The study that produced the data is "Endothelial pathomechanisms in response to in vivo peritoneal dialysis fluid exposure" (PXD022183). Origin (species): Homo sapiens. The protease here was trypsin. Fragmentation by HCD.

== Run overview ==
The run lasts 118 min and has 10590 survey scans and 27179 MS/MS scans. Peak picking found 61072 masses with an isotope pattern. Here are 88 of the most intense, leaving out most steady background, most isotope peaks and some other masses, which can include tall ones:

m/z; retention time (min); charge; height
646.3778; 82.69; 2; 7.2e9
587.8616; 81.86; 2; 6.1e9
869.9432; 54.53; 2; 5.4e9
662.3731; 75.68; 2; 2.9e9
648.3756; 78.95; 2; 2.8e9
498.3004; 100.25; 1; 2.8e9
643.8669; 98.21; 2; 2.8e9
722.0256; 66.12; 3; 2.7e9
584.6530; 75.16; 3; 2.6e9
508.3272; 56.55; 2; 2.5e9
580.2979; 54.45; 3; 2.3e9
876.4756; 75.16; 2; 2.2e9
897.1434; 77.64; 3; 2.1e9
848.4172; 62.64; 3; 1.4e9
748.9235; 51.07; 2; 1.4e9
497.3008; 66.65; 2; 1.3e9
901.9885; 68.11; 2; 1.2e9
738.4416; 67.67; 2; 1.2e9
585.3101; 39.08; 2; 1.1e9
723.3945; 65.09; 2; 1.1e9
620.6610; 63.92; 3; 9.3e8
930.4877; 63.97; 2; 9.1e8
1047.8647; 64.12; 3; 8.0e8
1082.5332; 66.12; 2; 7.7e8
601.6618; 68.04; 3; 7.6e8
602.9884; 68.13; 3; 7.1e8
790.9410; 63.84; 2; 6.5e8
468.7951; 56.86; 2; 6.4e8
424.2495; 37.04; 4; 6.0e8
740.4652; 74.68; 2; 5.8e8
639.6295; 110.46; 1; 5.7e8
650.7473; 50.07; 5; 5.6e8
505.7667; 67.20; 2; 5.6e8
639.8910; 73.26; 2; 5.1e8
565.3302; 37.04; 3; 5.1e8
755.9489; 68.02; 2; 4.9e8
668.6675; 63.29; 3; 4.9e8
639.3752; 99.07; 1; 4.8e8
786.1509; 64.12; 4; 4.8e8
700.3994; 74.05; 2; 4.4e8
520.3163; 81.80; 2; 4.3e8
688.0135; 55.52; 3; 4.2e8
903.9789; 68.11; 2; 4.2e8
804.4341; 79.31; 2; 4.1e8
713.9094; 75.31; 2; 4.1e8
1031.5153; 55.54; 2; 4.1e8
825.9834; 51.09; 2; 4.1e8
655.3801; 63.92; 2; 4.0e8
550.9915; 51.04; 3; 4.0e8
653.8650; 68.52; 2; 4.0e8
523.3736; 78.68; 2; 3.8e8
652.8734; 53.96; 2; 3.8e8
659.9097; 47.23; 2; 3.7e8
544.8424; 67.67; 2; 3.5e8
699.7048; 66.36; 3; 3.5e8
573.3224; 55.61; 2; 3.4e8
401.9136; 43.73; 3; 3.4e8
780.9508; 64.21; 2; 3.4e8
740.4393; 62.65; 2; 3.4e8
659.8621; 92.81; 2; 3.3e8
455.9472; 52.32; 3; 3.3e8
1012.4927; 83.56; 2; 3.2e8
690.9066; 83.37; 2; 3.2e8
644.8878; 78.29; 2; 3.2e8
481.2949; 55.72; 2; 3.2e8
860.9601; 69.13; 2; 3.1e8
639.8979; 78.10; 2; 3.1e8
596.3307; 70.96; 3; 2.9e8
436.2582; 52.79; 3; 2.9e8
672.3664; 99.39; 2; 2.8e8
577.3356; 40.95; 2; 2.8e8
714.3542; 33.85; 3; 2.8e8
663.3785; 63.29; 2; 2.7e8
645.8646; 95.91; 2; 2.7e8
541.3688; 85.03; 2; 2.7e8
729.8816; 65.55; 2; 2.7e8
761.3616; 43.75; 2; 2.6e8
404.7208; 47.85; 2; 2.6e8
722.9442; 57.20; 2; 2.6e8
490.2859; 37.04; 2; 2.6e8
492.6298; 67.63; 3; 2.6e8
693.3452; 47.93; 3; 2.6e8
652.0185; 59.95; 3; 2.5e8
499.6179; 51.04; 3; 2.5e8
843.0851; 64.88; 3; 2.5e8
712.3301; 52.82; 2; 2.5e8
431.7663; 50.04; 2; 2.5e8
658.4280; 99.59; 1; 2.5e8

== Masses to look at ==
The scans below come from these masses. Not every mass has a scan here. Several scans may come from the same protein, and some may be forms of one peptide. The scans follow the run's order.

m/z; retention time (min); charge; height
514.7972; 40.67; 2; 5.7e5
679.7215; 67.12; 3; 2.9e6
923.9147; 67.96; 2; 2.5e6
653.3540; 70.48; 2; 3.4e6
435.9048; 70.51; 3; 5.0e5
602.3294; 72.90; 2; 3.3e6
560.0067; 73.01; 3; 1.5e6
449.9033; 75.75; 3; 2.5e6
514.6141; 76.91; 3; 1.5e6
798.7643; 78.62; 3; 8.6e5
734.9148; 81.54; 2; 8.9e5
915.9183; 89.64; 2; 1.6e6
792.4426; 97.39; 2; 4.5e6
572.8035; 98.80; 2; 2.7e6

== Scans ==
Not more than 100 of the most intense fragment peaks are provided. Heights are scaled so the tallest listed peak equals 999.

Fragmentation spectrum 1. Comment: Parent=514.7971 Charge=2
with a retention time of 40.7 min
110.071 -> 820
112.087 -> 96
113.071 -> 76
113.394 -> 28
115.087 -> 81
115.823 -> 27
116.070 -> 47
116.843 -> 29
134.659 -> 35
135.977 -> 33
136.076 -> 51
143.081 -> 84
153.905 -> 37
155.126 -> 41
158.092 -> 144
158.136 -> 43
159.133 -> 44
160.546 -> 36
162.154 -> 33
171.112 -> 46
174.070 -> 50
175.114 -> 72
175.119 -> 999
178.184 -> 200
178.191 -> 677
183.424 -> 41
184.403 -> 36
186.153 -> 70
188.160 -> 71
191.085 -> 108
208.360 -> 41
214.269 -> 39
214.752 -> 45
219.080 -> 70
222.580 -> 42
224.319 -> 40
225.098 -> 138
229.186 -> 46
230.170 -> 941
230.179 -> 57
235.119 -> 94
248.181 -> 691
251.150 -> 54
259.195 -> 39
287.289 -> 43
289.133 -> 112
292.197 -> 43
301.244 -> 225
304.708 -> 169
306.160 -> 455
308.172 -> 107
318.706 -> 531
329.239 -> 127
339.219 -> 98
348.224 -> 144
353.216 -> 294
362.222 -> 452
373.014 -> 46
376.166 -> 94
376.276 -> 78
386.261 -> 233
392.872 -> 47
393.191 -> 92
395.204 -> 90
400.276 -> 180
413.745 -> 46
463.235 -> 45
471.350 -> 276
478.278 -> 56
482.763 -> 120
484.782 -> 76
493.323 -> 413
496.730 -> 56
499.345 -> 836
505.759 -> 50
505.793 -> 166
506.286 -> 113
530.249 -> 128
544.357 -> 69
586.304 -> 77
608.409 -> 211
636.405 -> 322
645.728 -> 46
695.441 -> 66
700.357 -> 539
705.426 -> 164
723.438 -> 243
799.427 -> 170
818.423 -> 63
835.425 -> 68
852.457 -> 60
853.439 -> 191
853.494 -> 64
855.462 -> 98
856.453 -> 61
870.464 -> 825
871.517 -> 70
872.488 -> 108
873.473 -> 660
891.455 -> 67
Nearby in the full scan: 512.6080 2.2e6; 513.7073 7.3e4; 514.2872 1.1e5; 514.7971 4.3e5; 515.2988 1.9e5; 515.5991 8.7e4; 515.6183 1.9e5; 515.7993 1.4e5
Proposed peptides:
#1 (+229.16)-VGLHSMR (confidence 0.98)
Peaks accounted for:
175.119,y1
306.160,y2
393.191,y3
530.249,y4
700.357,y6
329.239,b1
386.261,b2
499.345,b3
636.405,b4
318.706,b4++
723.438,b5
362.222,b5++
158.092,y1-NH3
289.133,y2-NH3
376.166,y3-NH3
705.426,b5-H2O
353.216,b5-H2O++
301.244,a1
471.350,a3
608.409,a4
695.441,a5
505.793,p-H2O++
506.286,p-NH3++
171.112,internal-GL
191.085,internal-SM-CO
219.080,internal-SM
225.098,internal-HS
251.150,internal-LH
308.172,internal-GLH
395.204,internal-GLHS
110.071,Imm-H
112.087,Imm-R-NH3
230.170,intact tag

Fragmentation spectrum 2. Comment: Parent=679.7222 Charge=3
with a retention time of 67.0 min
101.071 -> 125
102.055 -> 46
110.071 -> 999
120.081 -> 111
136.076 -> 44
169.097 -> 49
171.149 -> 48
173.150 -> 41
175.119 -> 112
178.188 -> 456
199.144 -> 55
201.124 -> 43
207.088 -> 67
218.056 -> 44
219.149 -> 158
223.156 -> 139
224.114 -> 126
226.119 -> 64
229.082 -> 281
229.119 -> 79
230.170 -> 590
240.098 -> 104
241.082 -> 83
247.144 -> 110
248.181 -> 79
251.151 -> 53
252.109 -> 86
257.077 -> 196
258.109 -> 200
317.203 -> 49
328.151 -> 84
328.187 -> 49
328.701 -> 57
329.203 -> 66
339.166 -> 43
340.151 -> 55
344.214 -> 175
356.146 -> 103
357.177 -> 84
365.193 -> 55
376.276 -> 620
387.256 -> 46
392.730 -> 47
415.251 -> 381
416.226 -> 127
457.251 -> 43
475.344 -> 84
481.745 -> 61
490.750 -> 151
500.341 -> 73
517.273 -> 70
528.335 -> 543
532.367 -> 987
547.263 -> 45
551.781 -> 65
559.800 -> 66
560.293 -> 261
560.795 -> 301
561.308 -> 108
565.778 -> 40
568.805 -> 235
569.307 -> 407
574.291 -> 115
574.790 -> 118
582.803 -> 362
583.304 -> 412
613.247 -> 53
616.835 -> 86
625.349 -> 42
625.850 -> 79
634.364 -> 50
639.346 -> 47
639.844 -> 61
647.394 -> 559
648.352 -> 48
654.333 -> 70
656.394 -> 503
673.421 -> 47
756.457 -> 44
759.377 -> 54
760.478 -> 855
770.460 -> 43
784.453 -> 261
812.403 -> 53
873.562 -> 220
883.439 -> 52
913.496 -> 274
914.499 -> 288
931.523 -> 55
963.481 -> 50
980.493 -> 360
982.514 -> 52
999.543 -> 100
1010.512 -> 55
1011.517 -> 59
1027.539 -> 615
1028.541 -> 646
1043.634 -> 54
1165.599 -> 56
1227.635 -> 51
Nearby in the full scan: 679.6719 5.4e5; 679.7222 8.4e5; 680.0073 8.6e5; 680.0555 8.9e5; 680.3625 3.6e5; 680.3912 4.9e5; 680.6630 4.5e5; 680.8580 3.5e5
Proposed peptides:
#1 (+229.16)-NALQQENHIIDGVK(+229.16) (confidence 0.99)
Peaks accounted for:
376.276,y1
475.344,y2
532.367,y3
647.394,y4
760.478,y5
873.562,y6
344.214,b1
415.251,b2
528.335,b3
656.394,b4
784.453,b5
913.496,b6
1027.539,b7
582.803,b8++
639.346,b9++
1010.512,b7-NH3
574.291,b8-NH3++
387.256,a2
500.341,a3
756.457,a5
999.543,a7
201.124,internal-ID-CO
223.156,internal-HI-CO
224.114,internal-NH-CO
229.119,internal-ID
240.098,internal-QE-H2O
251.151,internal-HI
252.109,internal-NH
258.109,internal-QE
365.193,internal-NHI
101.071,Imm-Q
102.055,Imm-E
110.071,Imm-H
230.170,intact tag
574.790,b8-NH3++ isotope
583.304,b8++ isotope
639.844,b9++ isotope
914.499,b6 isotope
1011.517,b7-NH3 isotope
1028.541,b7 isotope

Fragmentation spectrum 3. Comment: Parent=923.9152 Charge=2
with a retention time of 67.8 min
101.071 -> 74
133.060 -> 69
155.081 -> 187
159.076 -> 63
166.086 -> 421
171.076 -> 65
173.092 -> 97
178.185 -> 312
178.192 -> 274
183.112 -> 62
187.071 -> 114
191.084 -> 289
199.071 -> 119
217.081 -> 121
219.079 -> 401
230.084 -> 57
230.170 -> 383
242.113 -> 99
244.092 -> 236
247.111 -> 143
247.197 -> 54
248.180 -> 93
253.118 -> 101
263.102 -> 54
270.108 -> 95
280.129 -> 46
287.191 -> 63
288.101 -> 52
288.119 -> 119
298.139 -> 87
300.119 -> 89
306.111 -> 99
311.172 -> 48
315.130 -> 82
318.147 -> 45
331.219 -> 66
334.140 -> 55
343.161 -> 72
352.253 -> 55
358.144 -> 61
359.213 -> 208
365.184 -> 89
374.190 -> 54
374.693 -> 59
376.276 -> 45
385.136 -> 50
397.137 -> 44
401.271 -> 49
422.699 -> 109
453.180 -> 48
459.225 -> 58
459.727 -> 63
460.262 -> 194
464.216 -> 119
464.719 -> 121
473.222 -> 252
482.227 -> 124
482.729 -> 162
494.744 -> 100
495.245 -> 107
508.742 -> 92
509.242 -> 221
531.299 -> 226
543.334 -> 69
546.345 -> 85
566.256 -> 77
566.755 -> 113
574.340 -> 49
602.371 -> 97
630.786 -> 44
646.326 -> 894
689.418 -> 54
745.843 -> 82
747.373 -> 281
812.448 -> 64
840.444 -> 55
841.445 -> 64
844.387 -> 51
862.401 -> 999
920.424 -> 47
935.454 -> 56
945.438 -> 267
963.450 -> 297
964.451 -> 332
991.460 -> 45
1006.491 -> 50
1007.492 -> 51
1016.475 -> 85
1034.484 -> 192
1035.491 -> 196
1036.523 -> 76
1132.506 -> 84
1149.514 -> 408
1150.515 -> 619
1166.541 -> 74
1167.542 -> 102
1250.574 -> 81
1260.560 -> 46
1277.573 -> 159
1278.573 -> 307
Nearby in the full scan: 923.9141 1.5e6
Proposed peptides:
#1 (+229.16)-ETADTDTADQVM(+15.99)ASF (confidence 0.99)
Peaks accounted for:
166.086,y1
253.118,y2
359.213,b1
460.262,b2
531.299,b3
646.326,b4
747.373,b5
862.401,b6
963.450,b7
1034.484,b8
1149.514,b9
1277.573,b10
453.180,y4-H2O
844.387,b6-H2O
945.438,b7-H2O
1016.475,b8-H2O
331.219,a1
935.454,a7
1006.491,a8
270.108,internal-TAD-H2O
288.101,internal-M(+15.99)AS-H2O
288.119,internal-TAD
306.111,internal-M(+15.99)AS
315.130,internal-ADQ
318.147,internal-VM(+15.99)A
343.161,internal-DQV
101.071,Imm-Q
230.170,intact tag
964.451,b7 isotope
1007.492,a8 isotope
1035.491,b8 isotope

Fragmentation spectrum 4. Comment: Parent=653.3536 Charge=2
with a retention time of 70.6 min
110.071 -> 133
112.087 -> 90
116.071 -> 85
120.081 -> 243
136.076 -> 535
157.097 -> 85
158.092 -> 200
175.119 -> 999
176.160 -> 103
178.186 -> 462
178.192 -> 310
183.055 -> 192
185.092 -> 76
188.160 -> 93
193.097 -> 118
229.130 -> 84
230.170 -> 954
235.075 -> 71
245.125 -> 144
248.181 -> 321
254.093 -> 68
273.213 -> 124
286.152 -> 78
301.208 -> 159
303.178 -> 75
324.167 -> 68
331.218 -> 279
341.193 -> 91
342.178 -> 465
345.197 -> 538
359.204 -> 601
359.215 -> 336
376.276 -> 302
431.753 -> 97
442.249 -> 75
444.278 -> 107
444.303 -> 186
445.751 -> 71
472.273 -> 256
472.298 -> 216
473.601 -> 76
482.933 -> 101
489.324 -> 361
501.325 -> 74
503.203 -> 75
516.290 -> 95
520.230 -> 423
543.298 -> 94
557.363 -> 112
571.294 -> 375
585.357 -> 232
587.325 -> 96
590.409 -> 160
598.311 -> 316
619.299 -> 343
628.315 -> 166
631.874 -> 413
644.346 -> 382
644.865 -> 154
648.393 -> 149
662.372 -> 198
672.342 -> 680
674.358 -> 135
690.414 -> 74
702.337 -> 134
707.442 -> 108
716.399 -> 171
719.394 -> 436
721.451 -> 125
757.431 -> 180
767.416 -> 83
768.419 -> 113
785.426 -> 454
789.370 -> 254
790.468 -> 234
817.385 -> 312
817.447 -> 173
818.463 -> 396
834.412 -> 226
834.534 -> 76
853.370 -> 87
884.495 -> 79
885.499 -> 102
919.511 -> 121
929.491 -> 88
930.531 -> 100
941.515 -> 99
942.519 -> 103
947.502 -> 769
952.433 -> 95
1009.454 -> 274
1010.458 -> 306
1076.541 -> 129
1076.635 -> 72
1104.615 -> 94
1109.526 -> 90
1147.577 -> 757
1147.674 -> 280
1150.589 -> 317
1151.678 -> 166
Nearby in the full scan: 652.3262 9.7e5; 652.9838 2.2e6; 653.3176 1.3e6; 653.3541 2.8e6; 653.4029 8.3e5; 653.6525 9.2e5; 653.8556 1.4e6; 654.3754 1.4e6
Proposed peptides:
#1 (+229.16)-EIW(+3.99)GVEPSR (confidence 0.90)
Peaks accounted for:
175.119,y1
359.204,y3
587.325,y5
644.346,y6
834.412,y7
359.215,b1
472.298,b2
662.372,b3
719.394,b4
818.463,b5
947.502,b6
158.092,y1-NH3
245.125,y2-NH3
341.193,y3-H2O
342.178,y3-NH3
817.385,y7-NH3
929.491,b6-H2O
331.218,a1
444.303,a2
790.468,a5
919.511,a6
112.087,Imm-R-NH3
230.170,intact tag

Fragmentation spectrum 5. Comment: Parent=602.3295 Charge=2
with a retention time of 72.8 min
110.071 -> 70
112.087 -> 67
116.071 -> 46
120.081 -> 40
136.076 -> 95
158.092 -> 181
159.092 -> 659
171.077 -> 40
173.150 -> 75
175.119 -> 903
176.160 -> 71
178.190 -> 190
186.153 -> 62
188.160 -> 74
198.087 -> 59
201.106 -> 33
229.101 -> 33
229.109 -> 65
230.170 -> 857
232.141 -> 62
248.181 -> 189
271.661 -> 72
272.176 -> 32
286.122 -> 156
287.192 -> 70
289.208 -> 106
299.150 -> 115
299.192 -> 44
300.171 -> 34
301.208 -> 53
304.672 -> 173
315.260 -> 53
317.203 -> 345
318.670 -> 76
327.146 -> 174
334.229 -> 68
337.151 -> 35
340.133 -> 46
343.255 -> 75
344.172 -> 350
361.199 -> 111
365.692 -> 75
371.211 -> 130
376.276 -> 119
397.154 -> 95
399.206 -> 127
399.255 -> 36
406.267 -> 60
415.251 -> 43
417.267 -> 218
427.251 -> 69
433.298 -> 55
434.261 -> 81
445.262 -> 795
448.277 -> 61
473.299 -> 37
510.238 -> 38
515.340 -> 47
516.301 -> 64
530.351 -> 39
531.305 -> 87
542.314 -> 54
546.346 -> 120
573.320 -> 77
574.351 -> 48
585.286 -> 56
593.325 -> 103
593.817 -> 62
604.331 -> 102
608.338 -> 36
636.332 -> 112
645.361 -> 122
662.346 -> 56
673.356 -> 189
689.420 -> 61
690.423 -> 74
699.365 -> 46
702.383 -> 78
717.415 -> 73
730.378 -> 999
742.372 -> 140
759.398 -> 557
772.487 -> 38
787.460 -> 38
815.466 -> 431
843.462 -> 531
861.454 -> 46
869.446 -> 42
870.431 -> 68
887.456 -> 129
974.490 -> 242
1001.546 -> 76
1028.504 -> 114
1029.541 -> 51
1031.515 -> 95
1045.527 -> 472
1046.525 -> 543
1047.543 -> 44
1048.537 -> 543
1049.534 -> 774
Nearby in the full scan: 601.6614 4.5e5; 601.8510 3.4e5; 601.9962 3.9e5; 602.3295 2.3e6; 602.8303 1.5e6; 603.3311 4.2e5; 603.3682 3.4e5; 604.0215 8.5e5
Proposed peptides:
#1 (+229.16)-SQPMGLWR (confidence 0.99)
Peaks accounted for:
175.119,y1
361.199,y2
531.305,y4
662.346,y5
759.398,y6
887.456,y7
317.203,b1
445.262,b2
542.314,b3
673.356,b4
730.378,b5
843.462,b6
1029.541,b7
158.092,y1-NH3
344.172,y2-NH3
742.372,y6-NH3
870.431,y7-NH3
427.251,b2-H2O
289.208,a1
417.267,a2
645.361,a4
702.383,a5
815.466,a6
1001.546,a7
593.325,p-H2O++
593.817,p-NH3++
201.106,internal-PM-CO
229.101,internal-PM
272.176,internal-LW-CO
286.122,internal-PMG
300.171,internal-LW
399.206,internal-PMGL
585.286,internal-PMGLW
112.087,Imm-R-NH3
159.092,Imm-W
230.170,intact tag

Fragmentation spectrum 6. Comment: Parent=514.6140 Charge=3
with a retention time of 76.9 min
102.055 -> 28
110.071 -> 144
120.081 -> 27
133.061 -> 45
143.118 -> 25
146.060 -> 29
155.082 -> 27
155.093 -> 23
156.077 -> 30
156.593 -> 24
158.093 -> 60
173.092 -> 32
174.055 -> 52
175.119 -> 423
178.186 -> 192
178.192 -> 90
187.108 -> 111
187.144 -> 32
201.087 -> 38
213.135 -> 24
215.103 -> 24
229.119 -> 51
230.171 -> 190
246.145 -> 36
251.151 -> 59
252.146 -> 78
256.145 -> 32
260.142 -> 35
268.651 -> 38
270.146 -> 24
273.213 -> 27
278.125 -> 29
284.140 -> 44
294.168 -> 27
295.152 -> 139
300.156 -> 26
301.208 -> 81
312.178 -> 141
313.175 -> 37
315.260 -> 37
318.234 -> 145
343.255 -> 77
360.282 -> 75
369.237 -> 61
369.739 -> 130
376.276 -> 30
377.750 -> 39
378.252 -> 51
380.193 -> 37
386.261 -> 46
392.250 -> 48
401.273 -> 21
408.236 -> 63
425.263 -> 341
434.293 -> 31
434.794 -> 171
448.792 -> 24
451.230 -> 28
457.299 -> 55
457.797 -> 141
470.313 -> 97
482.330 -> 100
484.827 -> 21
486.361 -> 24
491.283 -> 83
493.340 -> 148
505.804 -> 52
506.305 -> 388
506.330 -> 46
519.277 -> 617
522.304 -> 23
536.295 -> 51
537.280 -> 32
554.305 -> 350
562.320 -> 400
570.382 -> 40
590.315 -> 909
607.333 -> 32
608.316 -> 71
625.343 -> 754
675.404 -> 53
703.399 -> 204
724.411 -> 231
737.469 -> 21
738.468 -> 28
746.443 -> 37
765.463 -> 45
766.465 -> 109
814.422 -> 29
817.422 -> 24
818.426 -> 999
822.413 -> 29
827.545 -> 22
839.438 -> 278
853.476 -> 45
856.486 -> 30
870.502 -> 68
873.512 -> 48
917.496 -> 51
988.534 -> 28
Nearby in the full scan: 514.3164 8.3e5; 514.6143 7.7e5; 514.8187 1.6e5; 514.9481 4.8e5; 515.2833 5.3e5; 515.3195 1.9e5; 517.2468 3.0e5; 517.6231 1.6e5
Proposed peptides:
#1 (+229.16)-AW(+31.99)ALDVAELHR (confidence 0.90)
Peaks accounted for:
175.119,y1
312.178,y2
156.593,y2++
425.263,y3
213.135,y3++
554.305,y4
625.343,y5
313.175,y5++
724.411,y6
839.438,y7
301.208,b1
519.277,b2
590.315,b3
703.399,b4
818.426,b5
917.496,b6
988.534,b7
158.093,y1-NH3
294.168,y2-H2O
295.152,y2-NH3
408.236,y3-NH3
536.295,y4-H2O
537.280,y4-NH3
268.651,y4-H2O++
607.333,y5-H2O
608.316,y5-NH3
822.413,y7-NH3
273.213,a1
491.283,a2
562.320,a3
675.404,a4
173.092,internal-AE-CO
187.108,internal-DV-CO
201.087,internal-AE
215.103,internal-DV
229.119,internal-LD
251.151,internal-LH
300.156,internal-ALD
380.193,internal-ELH
451.230,internal-AELH
102.055,Imm-E
110.071,Imm-H
230.171,intact tag

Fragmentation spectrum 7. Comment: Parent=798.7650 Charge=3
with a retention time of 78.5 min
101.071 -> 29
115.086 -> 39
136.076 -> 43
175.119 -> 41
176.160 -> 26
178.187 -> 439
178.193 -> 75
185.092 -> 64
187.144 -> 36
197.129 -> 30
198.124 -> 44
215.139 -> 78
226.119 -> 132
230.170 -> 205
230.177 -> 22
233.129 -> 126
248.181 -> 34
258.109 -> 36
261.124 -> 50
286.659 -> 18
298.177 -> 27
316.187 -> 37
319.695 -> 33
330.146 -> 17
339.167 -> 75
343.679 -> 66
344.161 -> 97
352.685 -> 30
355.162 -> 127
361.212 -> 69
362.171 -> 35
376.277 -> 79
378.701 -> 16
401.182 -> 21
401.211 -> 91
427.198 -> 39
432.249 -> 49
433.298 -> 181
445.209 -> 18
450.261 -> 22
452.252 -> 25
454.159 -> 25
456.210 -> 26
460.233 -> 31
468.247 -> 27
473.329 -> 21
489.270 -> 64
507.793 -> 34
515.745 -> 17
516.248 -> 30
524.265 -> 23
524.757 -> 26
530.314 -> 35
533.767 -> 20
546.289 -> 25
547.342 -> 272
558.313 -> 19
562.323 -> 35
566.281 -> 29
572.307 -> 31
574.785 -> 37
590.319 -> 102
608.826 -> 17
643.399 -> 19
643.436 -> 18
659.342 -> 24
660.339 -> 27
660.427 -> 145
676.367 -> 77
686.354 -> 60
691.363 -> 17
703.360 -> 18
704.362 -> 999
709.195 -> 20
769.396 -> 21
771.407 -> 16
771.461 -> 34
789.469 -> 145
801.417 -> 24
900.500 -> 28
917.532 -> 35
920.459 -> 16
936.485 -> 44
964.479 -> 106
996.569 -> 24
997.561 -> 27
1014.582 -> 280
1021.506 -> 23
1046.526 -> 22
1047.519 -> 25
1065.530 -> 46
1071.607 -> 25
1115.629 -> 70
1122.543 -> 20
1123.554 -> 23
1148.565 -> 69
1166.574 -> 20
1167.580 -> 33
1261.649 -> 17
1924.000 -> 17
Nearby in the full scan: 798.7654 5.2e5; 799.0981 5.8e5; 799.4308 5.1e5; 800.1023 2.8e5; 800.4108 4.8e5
Proposed peptides:
#1 (+229.16)-MAGTNPYTTITPQEINGK(+229.16) (confidence 0.99)
Peaks accounted for:
376.277,y1
433.298,y2
547.342,y3
660.427,y4
789.469,y5
917.532,y6
1014.582,y7
507.793,y7++
1115.629,y8
558.313,y8++
361.212,b1
432.249,b2
489.270,b3
590.319,b4
704.362,b5
801.417,b6
964.479,b7
1065.530,b8
1166.574,b9
530.314,y3-NH3
643.399,y4-NH3
771.461,y5-H2O
900.500,y6-NH3
450.261,y6-H2O++
996.569,y7-H2O
997.561,y7-NH3
572.307,b4-H2O
686.354,b5-H2O
1047.519,b8-H2O
1148.565,b9-H2O
1261.649,b10-H2O
562.323,a4
676.367,a5
936.485,a7
187.144,internal-TI-CO
197.129,internal-TI-H2O
198.124,internal-PQ-CO
215.139,internal-TI
226.119,internal-PQ
233.129,internal-PY-CO
258.109,internal-QE
261.124,internal-PY
298.177,internal-TTI-H2O
316.187,internal-TTI
344.161,internal-PYT-H2O
355.162,internal-PQE
362.171,internal-PYT
456.210,internal-TPQE
468.247,internal-PQEI
101.071,Imm-Q
136.076,Imm-Y
230.170,intact tag

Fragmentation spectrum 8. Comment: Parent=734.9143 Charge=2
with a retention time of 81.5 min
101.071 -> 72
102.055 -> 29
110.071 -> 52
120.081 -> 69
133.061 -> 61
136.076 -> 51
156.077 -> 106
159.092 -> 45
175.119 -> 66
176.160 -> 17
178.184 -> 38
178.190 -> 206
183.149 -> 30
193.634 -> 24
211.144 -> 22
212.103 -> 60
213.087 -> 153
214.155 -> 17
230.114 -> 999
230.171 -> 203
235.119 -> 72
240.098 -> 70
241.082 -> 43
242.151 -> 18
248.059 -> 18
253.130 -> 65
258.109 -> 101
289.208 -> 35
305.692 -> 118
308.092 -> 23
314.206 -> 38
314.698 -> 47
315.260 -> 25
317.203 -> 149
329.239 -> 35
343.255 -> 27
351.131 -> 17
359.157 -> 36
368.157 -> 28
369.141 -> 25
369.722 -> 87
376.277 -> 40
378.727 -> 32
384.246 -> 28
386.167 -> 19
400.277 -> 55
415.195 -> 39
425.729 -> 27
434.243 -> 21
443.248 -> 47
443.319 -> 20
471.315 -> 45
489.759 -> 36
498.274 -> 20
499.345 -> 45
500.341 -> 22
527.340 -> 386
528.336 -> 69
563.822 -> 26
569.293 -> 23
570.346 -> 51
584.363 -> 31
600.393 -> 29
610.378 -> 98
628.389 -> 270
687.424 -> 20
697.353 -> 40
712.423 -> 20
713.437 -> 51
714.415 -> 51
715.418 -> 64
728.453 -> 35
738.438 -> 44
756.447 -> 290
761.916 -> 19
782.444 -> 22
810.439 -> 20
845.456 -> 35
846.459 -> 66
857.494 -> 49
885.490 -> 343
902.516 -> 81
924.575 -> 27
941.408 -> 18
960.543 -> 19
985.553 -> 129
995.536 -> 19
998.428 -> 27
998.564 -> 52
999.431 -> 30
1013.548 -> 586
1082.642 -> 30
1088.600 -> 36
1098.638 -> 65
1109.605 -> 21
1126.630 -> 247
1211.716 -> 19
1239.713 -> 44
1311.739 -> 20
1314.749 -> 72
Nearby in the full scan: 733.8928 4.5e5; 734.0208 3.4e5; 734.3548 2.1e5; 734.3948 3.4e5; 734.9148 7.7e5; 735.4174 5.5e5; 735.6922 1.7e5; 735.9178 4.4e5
Proposed peptides:
#1 (+229.16)-SPLTQEQLIPN (confidence 0.99)
Peaks accounted for:
133.061,y1
230.114,y2
317.203,b1
527.340,b3
628.389,b4
756.447,b5
885.490,b6
1013.548,b7
1126.630,b8
1239.713,b9
212.103,y2-H2O
213.087,y2-NH3
610.378,b4-H2O
738.438,b5-H2O
995.536,b7-H2O
1109.605,b8-NH3
289.208,a1
499.345,a3
600.393,a4
728.453,a5
857.494,a6
985.553,a7
1098.638,a8
1211.716,a9
183.149,internal-PL-CO
211.144,internal-PL
214.155,internal-QL-CO
240.098,internal-QE-H2O
242.151,internal-QL
258.109,internal-QE
359.157,internal-TQE
368.157,internal-QEQ-H2O
386.167,internal-QEQ
569.293,internal-PLTQE
697.353,internal-PLTQEQ
101.071,Imm-Q
102.055,Imm-E
230.171,intact tag

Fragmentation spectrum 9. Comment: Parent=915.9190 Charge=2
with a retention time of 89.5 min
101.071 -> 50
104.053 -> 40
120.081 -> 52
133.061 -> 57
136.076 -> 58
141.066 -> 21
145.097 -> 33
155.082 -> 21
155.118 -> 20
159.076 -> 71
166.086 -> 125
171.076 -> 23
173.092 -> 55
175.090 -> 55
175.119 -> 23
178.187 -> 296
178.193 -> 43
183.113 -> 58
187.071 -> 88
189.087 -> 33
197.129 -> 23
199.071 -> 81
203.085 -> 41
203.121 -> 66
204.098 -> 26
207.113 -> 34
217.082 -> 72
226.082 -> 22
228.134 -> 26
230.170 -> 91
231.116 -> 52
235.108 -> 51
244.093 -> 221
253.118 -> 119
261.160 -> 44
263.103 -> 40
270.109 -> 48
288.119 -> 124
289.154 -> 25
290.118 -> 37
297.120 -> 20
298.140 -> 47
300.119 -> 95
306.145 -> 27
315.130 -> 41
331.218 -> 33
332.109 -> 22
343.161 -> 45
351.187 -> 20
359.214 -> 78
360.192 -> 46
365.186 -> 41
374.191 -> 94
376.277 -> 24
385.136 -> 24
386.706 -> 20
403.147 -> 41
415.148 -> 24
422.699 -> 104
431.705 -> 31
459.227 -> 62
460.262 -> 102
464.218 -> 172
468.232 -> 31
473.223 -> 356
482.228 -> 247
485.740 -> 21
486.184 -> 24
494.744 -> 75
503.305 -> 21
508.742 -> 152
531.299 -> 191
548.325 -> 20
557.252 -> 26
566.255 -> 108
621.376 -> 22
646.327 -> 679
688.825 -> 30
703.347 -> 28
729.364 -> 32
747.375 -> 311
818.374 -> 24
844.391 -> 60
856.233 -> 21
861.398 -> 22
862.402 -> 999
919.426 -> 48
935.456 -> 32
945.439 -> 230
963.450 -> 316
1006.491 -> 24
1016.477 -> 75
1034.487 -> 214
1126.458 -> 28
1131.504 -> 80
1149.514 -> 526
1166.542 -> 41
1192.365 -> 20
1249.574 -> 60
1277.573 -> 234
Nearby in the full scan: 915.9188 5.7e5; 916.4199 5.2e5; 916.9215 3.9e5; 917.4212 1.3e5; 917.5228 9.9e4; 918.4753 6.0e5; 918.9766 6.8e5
Compared with scan 3, the neutral mass is about 15.99 Da lighter. The peaks in common include that scan's b5, b6, b7, b8, b9, b10, y1 and y2.
Proposed peptides:
#1 (+229.16)-ETADTDTADQVMASF (confidence 0.99)
Peaks accounted for:
166.086,y1
253.118,y2
359.214,b1
460.262,b2
531.299,b3
646.327,b4
747.375,b5
862.402,b6
963.450,b7
1034.487,b8
1149.514,b9
1277.573,b10
235.108,y2-H2O
306.145,y3-H2O
729.364,b5-H2O
844.391,b6-H2O
945.439,b7-H2O
1016.477,b8-H2O
1131.504,b9-H2O
331.218,a1
503.305,a3
935.456,a7
1006.491,a8
1249.574,a10
141.066,internal-AS-H2O
145.097,internal-TA-CO
155.082,internal-TA-H2O
159.076,internal-AS
173.092,internal-TA
175.090,internal-MA-CO
187.071,internal-AD
189.087,internal-DT-CO
199.071,internal-DT-H2O
203.085,internal-MA
203.121,internal-VM-CO
217.082,internal-DT
228.134,internal-QV
231.116,internal-VM
244.093,internal-DQ
270.109,internal-TAD-H2O
288.119,internal-TAD
290.118,internal-MAS
315.130,internal-ADQ
332.109,internal-DTD
343.161,internal-DQV
403.147,internal-ADTD
101.071,Imm-Q
104.053,Imm-M
120.081,Imm-F
230.170,intact tag

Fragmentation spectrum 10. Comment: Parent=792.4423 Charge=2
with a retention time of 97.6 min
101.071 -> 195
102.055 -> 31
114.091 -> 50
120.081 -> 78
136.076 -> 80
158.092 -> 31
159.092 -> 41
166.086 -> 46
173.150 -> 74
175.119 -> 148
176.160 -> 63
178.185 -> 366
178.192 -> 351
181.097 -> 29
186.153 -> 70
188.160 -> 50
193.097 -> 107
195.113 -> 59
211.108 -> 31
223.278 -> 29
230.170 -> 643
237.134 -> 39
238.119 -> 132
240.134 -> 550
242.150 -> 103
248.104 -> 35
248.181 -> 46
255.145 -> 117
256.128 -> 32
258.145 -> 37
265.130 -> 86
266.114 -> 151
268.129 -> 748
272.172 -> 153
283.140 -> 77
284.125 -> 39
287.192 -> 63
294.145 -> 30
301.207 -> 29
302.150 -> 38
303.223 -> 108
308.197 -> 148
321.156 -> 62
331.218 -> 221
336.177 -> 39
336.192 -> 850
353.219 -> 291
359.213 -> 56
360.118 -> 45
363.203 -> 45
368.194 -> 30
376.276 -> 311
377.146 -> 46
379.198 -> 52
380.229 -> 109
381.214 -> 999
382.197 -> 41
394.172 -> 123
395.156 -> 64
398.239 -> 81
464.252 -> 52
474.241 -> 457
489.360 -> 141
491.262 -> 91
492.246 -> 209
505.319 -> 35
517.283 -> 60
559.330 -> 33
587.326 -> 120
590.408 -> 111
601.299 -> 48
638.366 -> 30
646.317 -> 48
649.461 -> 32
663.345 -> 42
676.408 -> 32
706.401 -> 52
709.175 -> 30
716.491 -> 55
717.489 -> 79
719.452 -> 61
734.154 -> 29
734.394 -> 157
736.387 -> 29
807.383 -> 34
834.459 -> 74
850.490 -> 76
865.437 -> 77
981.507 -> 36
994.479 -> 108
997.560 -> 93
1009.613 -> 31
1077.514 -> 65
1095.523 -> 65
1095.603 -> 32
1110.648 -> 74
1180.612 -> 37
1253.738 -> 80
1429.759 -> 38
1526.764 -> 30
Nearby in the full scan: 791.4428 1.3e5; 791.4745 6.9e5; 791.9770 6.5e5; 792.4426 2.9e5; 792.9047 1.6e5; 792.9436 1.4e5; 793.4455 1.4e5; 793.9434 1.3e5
Proposed peptides:
#1 (+229.16)-EDIFMETLK(+229.16) (confidence 0.99)
Peaks accounted for:
376.276,y1
489.360,y2
590.408,y3
719.452,y4
850.490,y5
997.560,y6
1110.648,y7
359.213,b1
474.241,b2
587.326,b3
734.394,b4
865.437,b5
994.479,b6
1095.523,b7
1077.514,b7-H2O
331.218,a1
559.330,a3
706.401,a4
102.055,Imm-E
120.081,Imm-F
230.170,intact tag

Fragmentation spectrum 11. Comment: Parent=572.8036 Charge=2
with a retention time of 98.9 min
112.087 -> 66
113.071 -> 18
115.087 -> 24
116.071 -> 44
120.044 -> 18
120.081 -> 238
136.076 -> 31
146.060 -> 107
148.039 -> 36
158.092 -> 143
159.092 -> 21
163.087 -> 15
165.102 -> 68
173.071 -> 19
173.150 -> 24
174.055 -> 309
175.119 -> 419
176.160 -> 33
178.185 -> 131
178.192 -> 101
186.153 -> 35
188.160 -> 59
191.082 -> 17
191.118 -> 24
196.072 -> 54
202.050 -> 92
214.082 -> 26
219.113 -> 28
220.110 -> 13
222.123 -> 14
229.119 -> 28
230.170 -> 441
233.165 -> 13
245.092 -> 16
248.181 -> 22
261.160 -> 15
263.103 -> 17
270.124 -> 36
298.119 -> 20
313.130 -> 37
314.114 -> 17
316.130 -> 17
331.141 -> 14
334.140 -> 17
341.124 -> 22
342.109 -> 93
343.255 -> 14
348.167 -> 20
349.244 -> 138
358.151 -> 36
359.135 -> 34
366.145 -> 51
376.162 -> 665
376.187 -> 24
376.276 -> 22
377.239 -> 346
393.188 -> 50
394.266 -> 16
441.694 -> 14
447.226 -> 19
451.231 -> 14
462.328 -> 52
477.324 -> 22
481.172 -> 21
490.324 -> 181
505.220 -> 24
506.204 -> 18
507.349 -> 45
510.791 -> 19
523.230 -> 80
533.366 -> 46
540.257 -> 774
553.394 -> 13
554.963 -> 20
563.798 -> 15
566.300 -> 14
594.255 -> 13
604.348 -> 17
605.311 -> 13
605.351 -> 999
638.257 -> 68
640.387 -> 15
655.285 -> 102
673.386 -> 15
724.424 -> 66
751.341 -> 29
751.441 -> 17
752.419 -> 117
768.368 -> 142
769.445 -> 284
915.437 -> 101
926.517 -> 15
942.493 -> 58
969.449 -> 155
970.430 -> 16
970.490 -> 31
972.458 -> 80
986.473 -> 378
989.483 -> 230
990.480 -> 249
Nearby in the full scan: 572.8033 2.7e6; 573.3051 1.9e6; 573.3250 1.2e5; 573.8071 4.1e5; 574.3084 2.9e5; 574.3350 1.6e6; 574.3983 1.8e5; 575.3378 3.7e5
Proposed peptides:
#1 (+229.16)-FIDFMSR (confidence 0.95)
Peaks accounted for:
175.119,y1
393.188,y3
540.257,y4
655.285,y5
768.368,y6
377.239,b1
490.324,b2
605.351,b3
752.419,b4
970.490,b6
158.092,y1-NH3
376.162,y3-NH3
523.230,y4-NH3
638.257,y5-NH3
751.341,y6-NH3
349.244,a1
462.328,a2
724.424,a4
942.493,a6
563.798,p-H2O++
229.119,internal-ID
263.103,internal-DF
376.187,internal-IDF
481.172,internal-DFMS
112.087,Imm-R-NH3
120.081,Imm-F
230.170,intact tag

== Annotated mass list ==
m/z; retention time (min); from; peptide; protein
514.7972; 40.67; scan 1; (+229.16)-VGLHSMR; GLUD1 (or a close relative)
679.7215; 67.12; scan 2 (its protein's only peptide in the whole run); (+229.16)-NALQQENHIIDGVK(+229.16); SLIRP (rests on one peptide)
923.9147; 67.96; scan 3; (+229.16)-ETADTDTADQVM(+15.99)ASF; ACTN1
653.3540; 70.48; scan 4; (+229.16)-EIW(+3.99)GVEPSR; PYGM
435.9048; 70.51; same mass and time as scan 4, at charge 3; (+229.16)-EIW(+3.99)GVEPSR; PYGM
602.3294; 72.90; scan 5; (+229.16)-SQPMGLWR; AZGP1
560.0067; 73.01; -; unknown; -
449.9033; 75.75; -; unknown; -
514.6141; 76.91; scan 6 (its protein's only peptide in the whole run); (+229.16)-AW(+31.99)ALDVAELHR; GPT (rests on one peptide)
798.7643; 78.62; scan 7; (+229.16)-MAGTNPYTTITPQEINGK(+229.16); ACTN1
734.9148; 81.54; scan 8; (+229.16)-SPLTQEQLIPN; STUB1
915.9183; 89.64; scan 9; (+229.16)-ETADTDTADQVMASF; ACTN1
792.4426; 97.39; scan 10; (+229.16)-EDIFMETLK(+229.16); AZGP1
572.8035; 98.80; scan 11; (+229.16)-FIDFMSR; ACTN1 (or a close relative)

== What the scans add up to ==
- Scans 3, 7, 9 and 11: 3 peptides of Alpha-actinin-1 (ACTN1, P12814). These scans cover residues 586-603 and 812-833 of its 892 residues. 1 of the peptides could also come from a close relative.
- Scans 5 and 10: 2 peptides of Zinc-alpha-2-glycoprotein (AZGP1, P25311). These scans cover residues 68-75 and 94-102 of its 298 residues.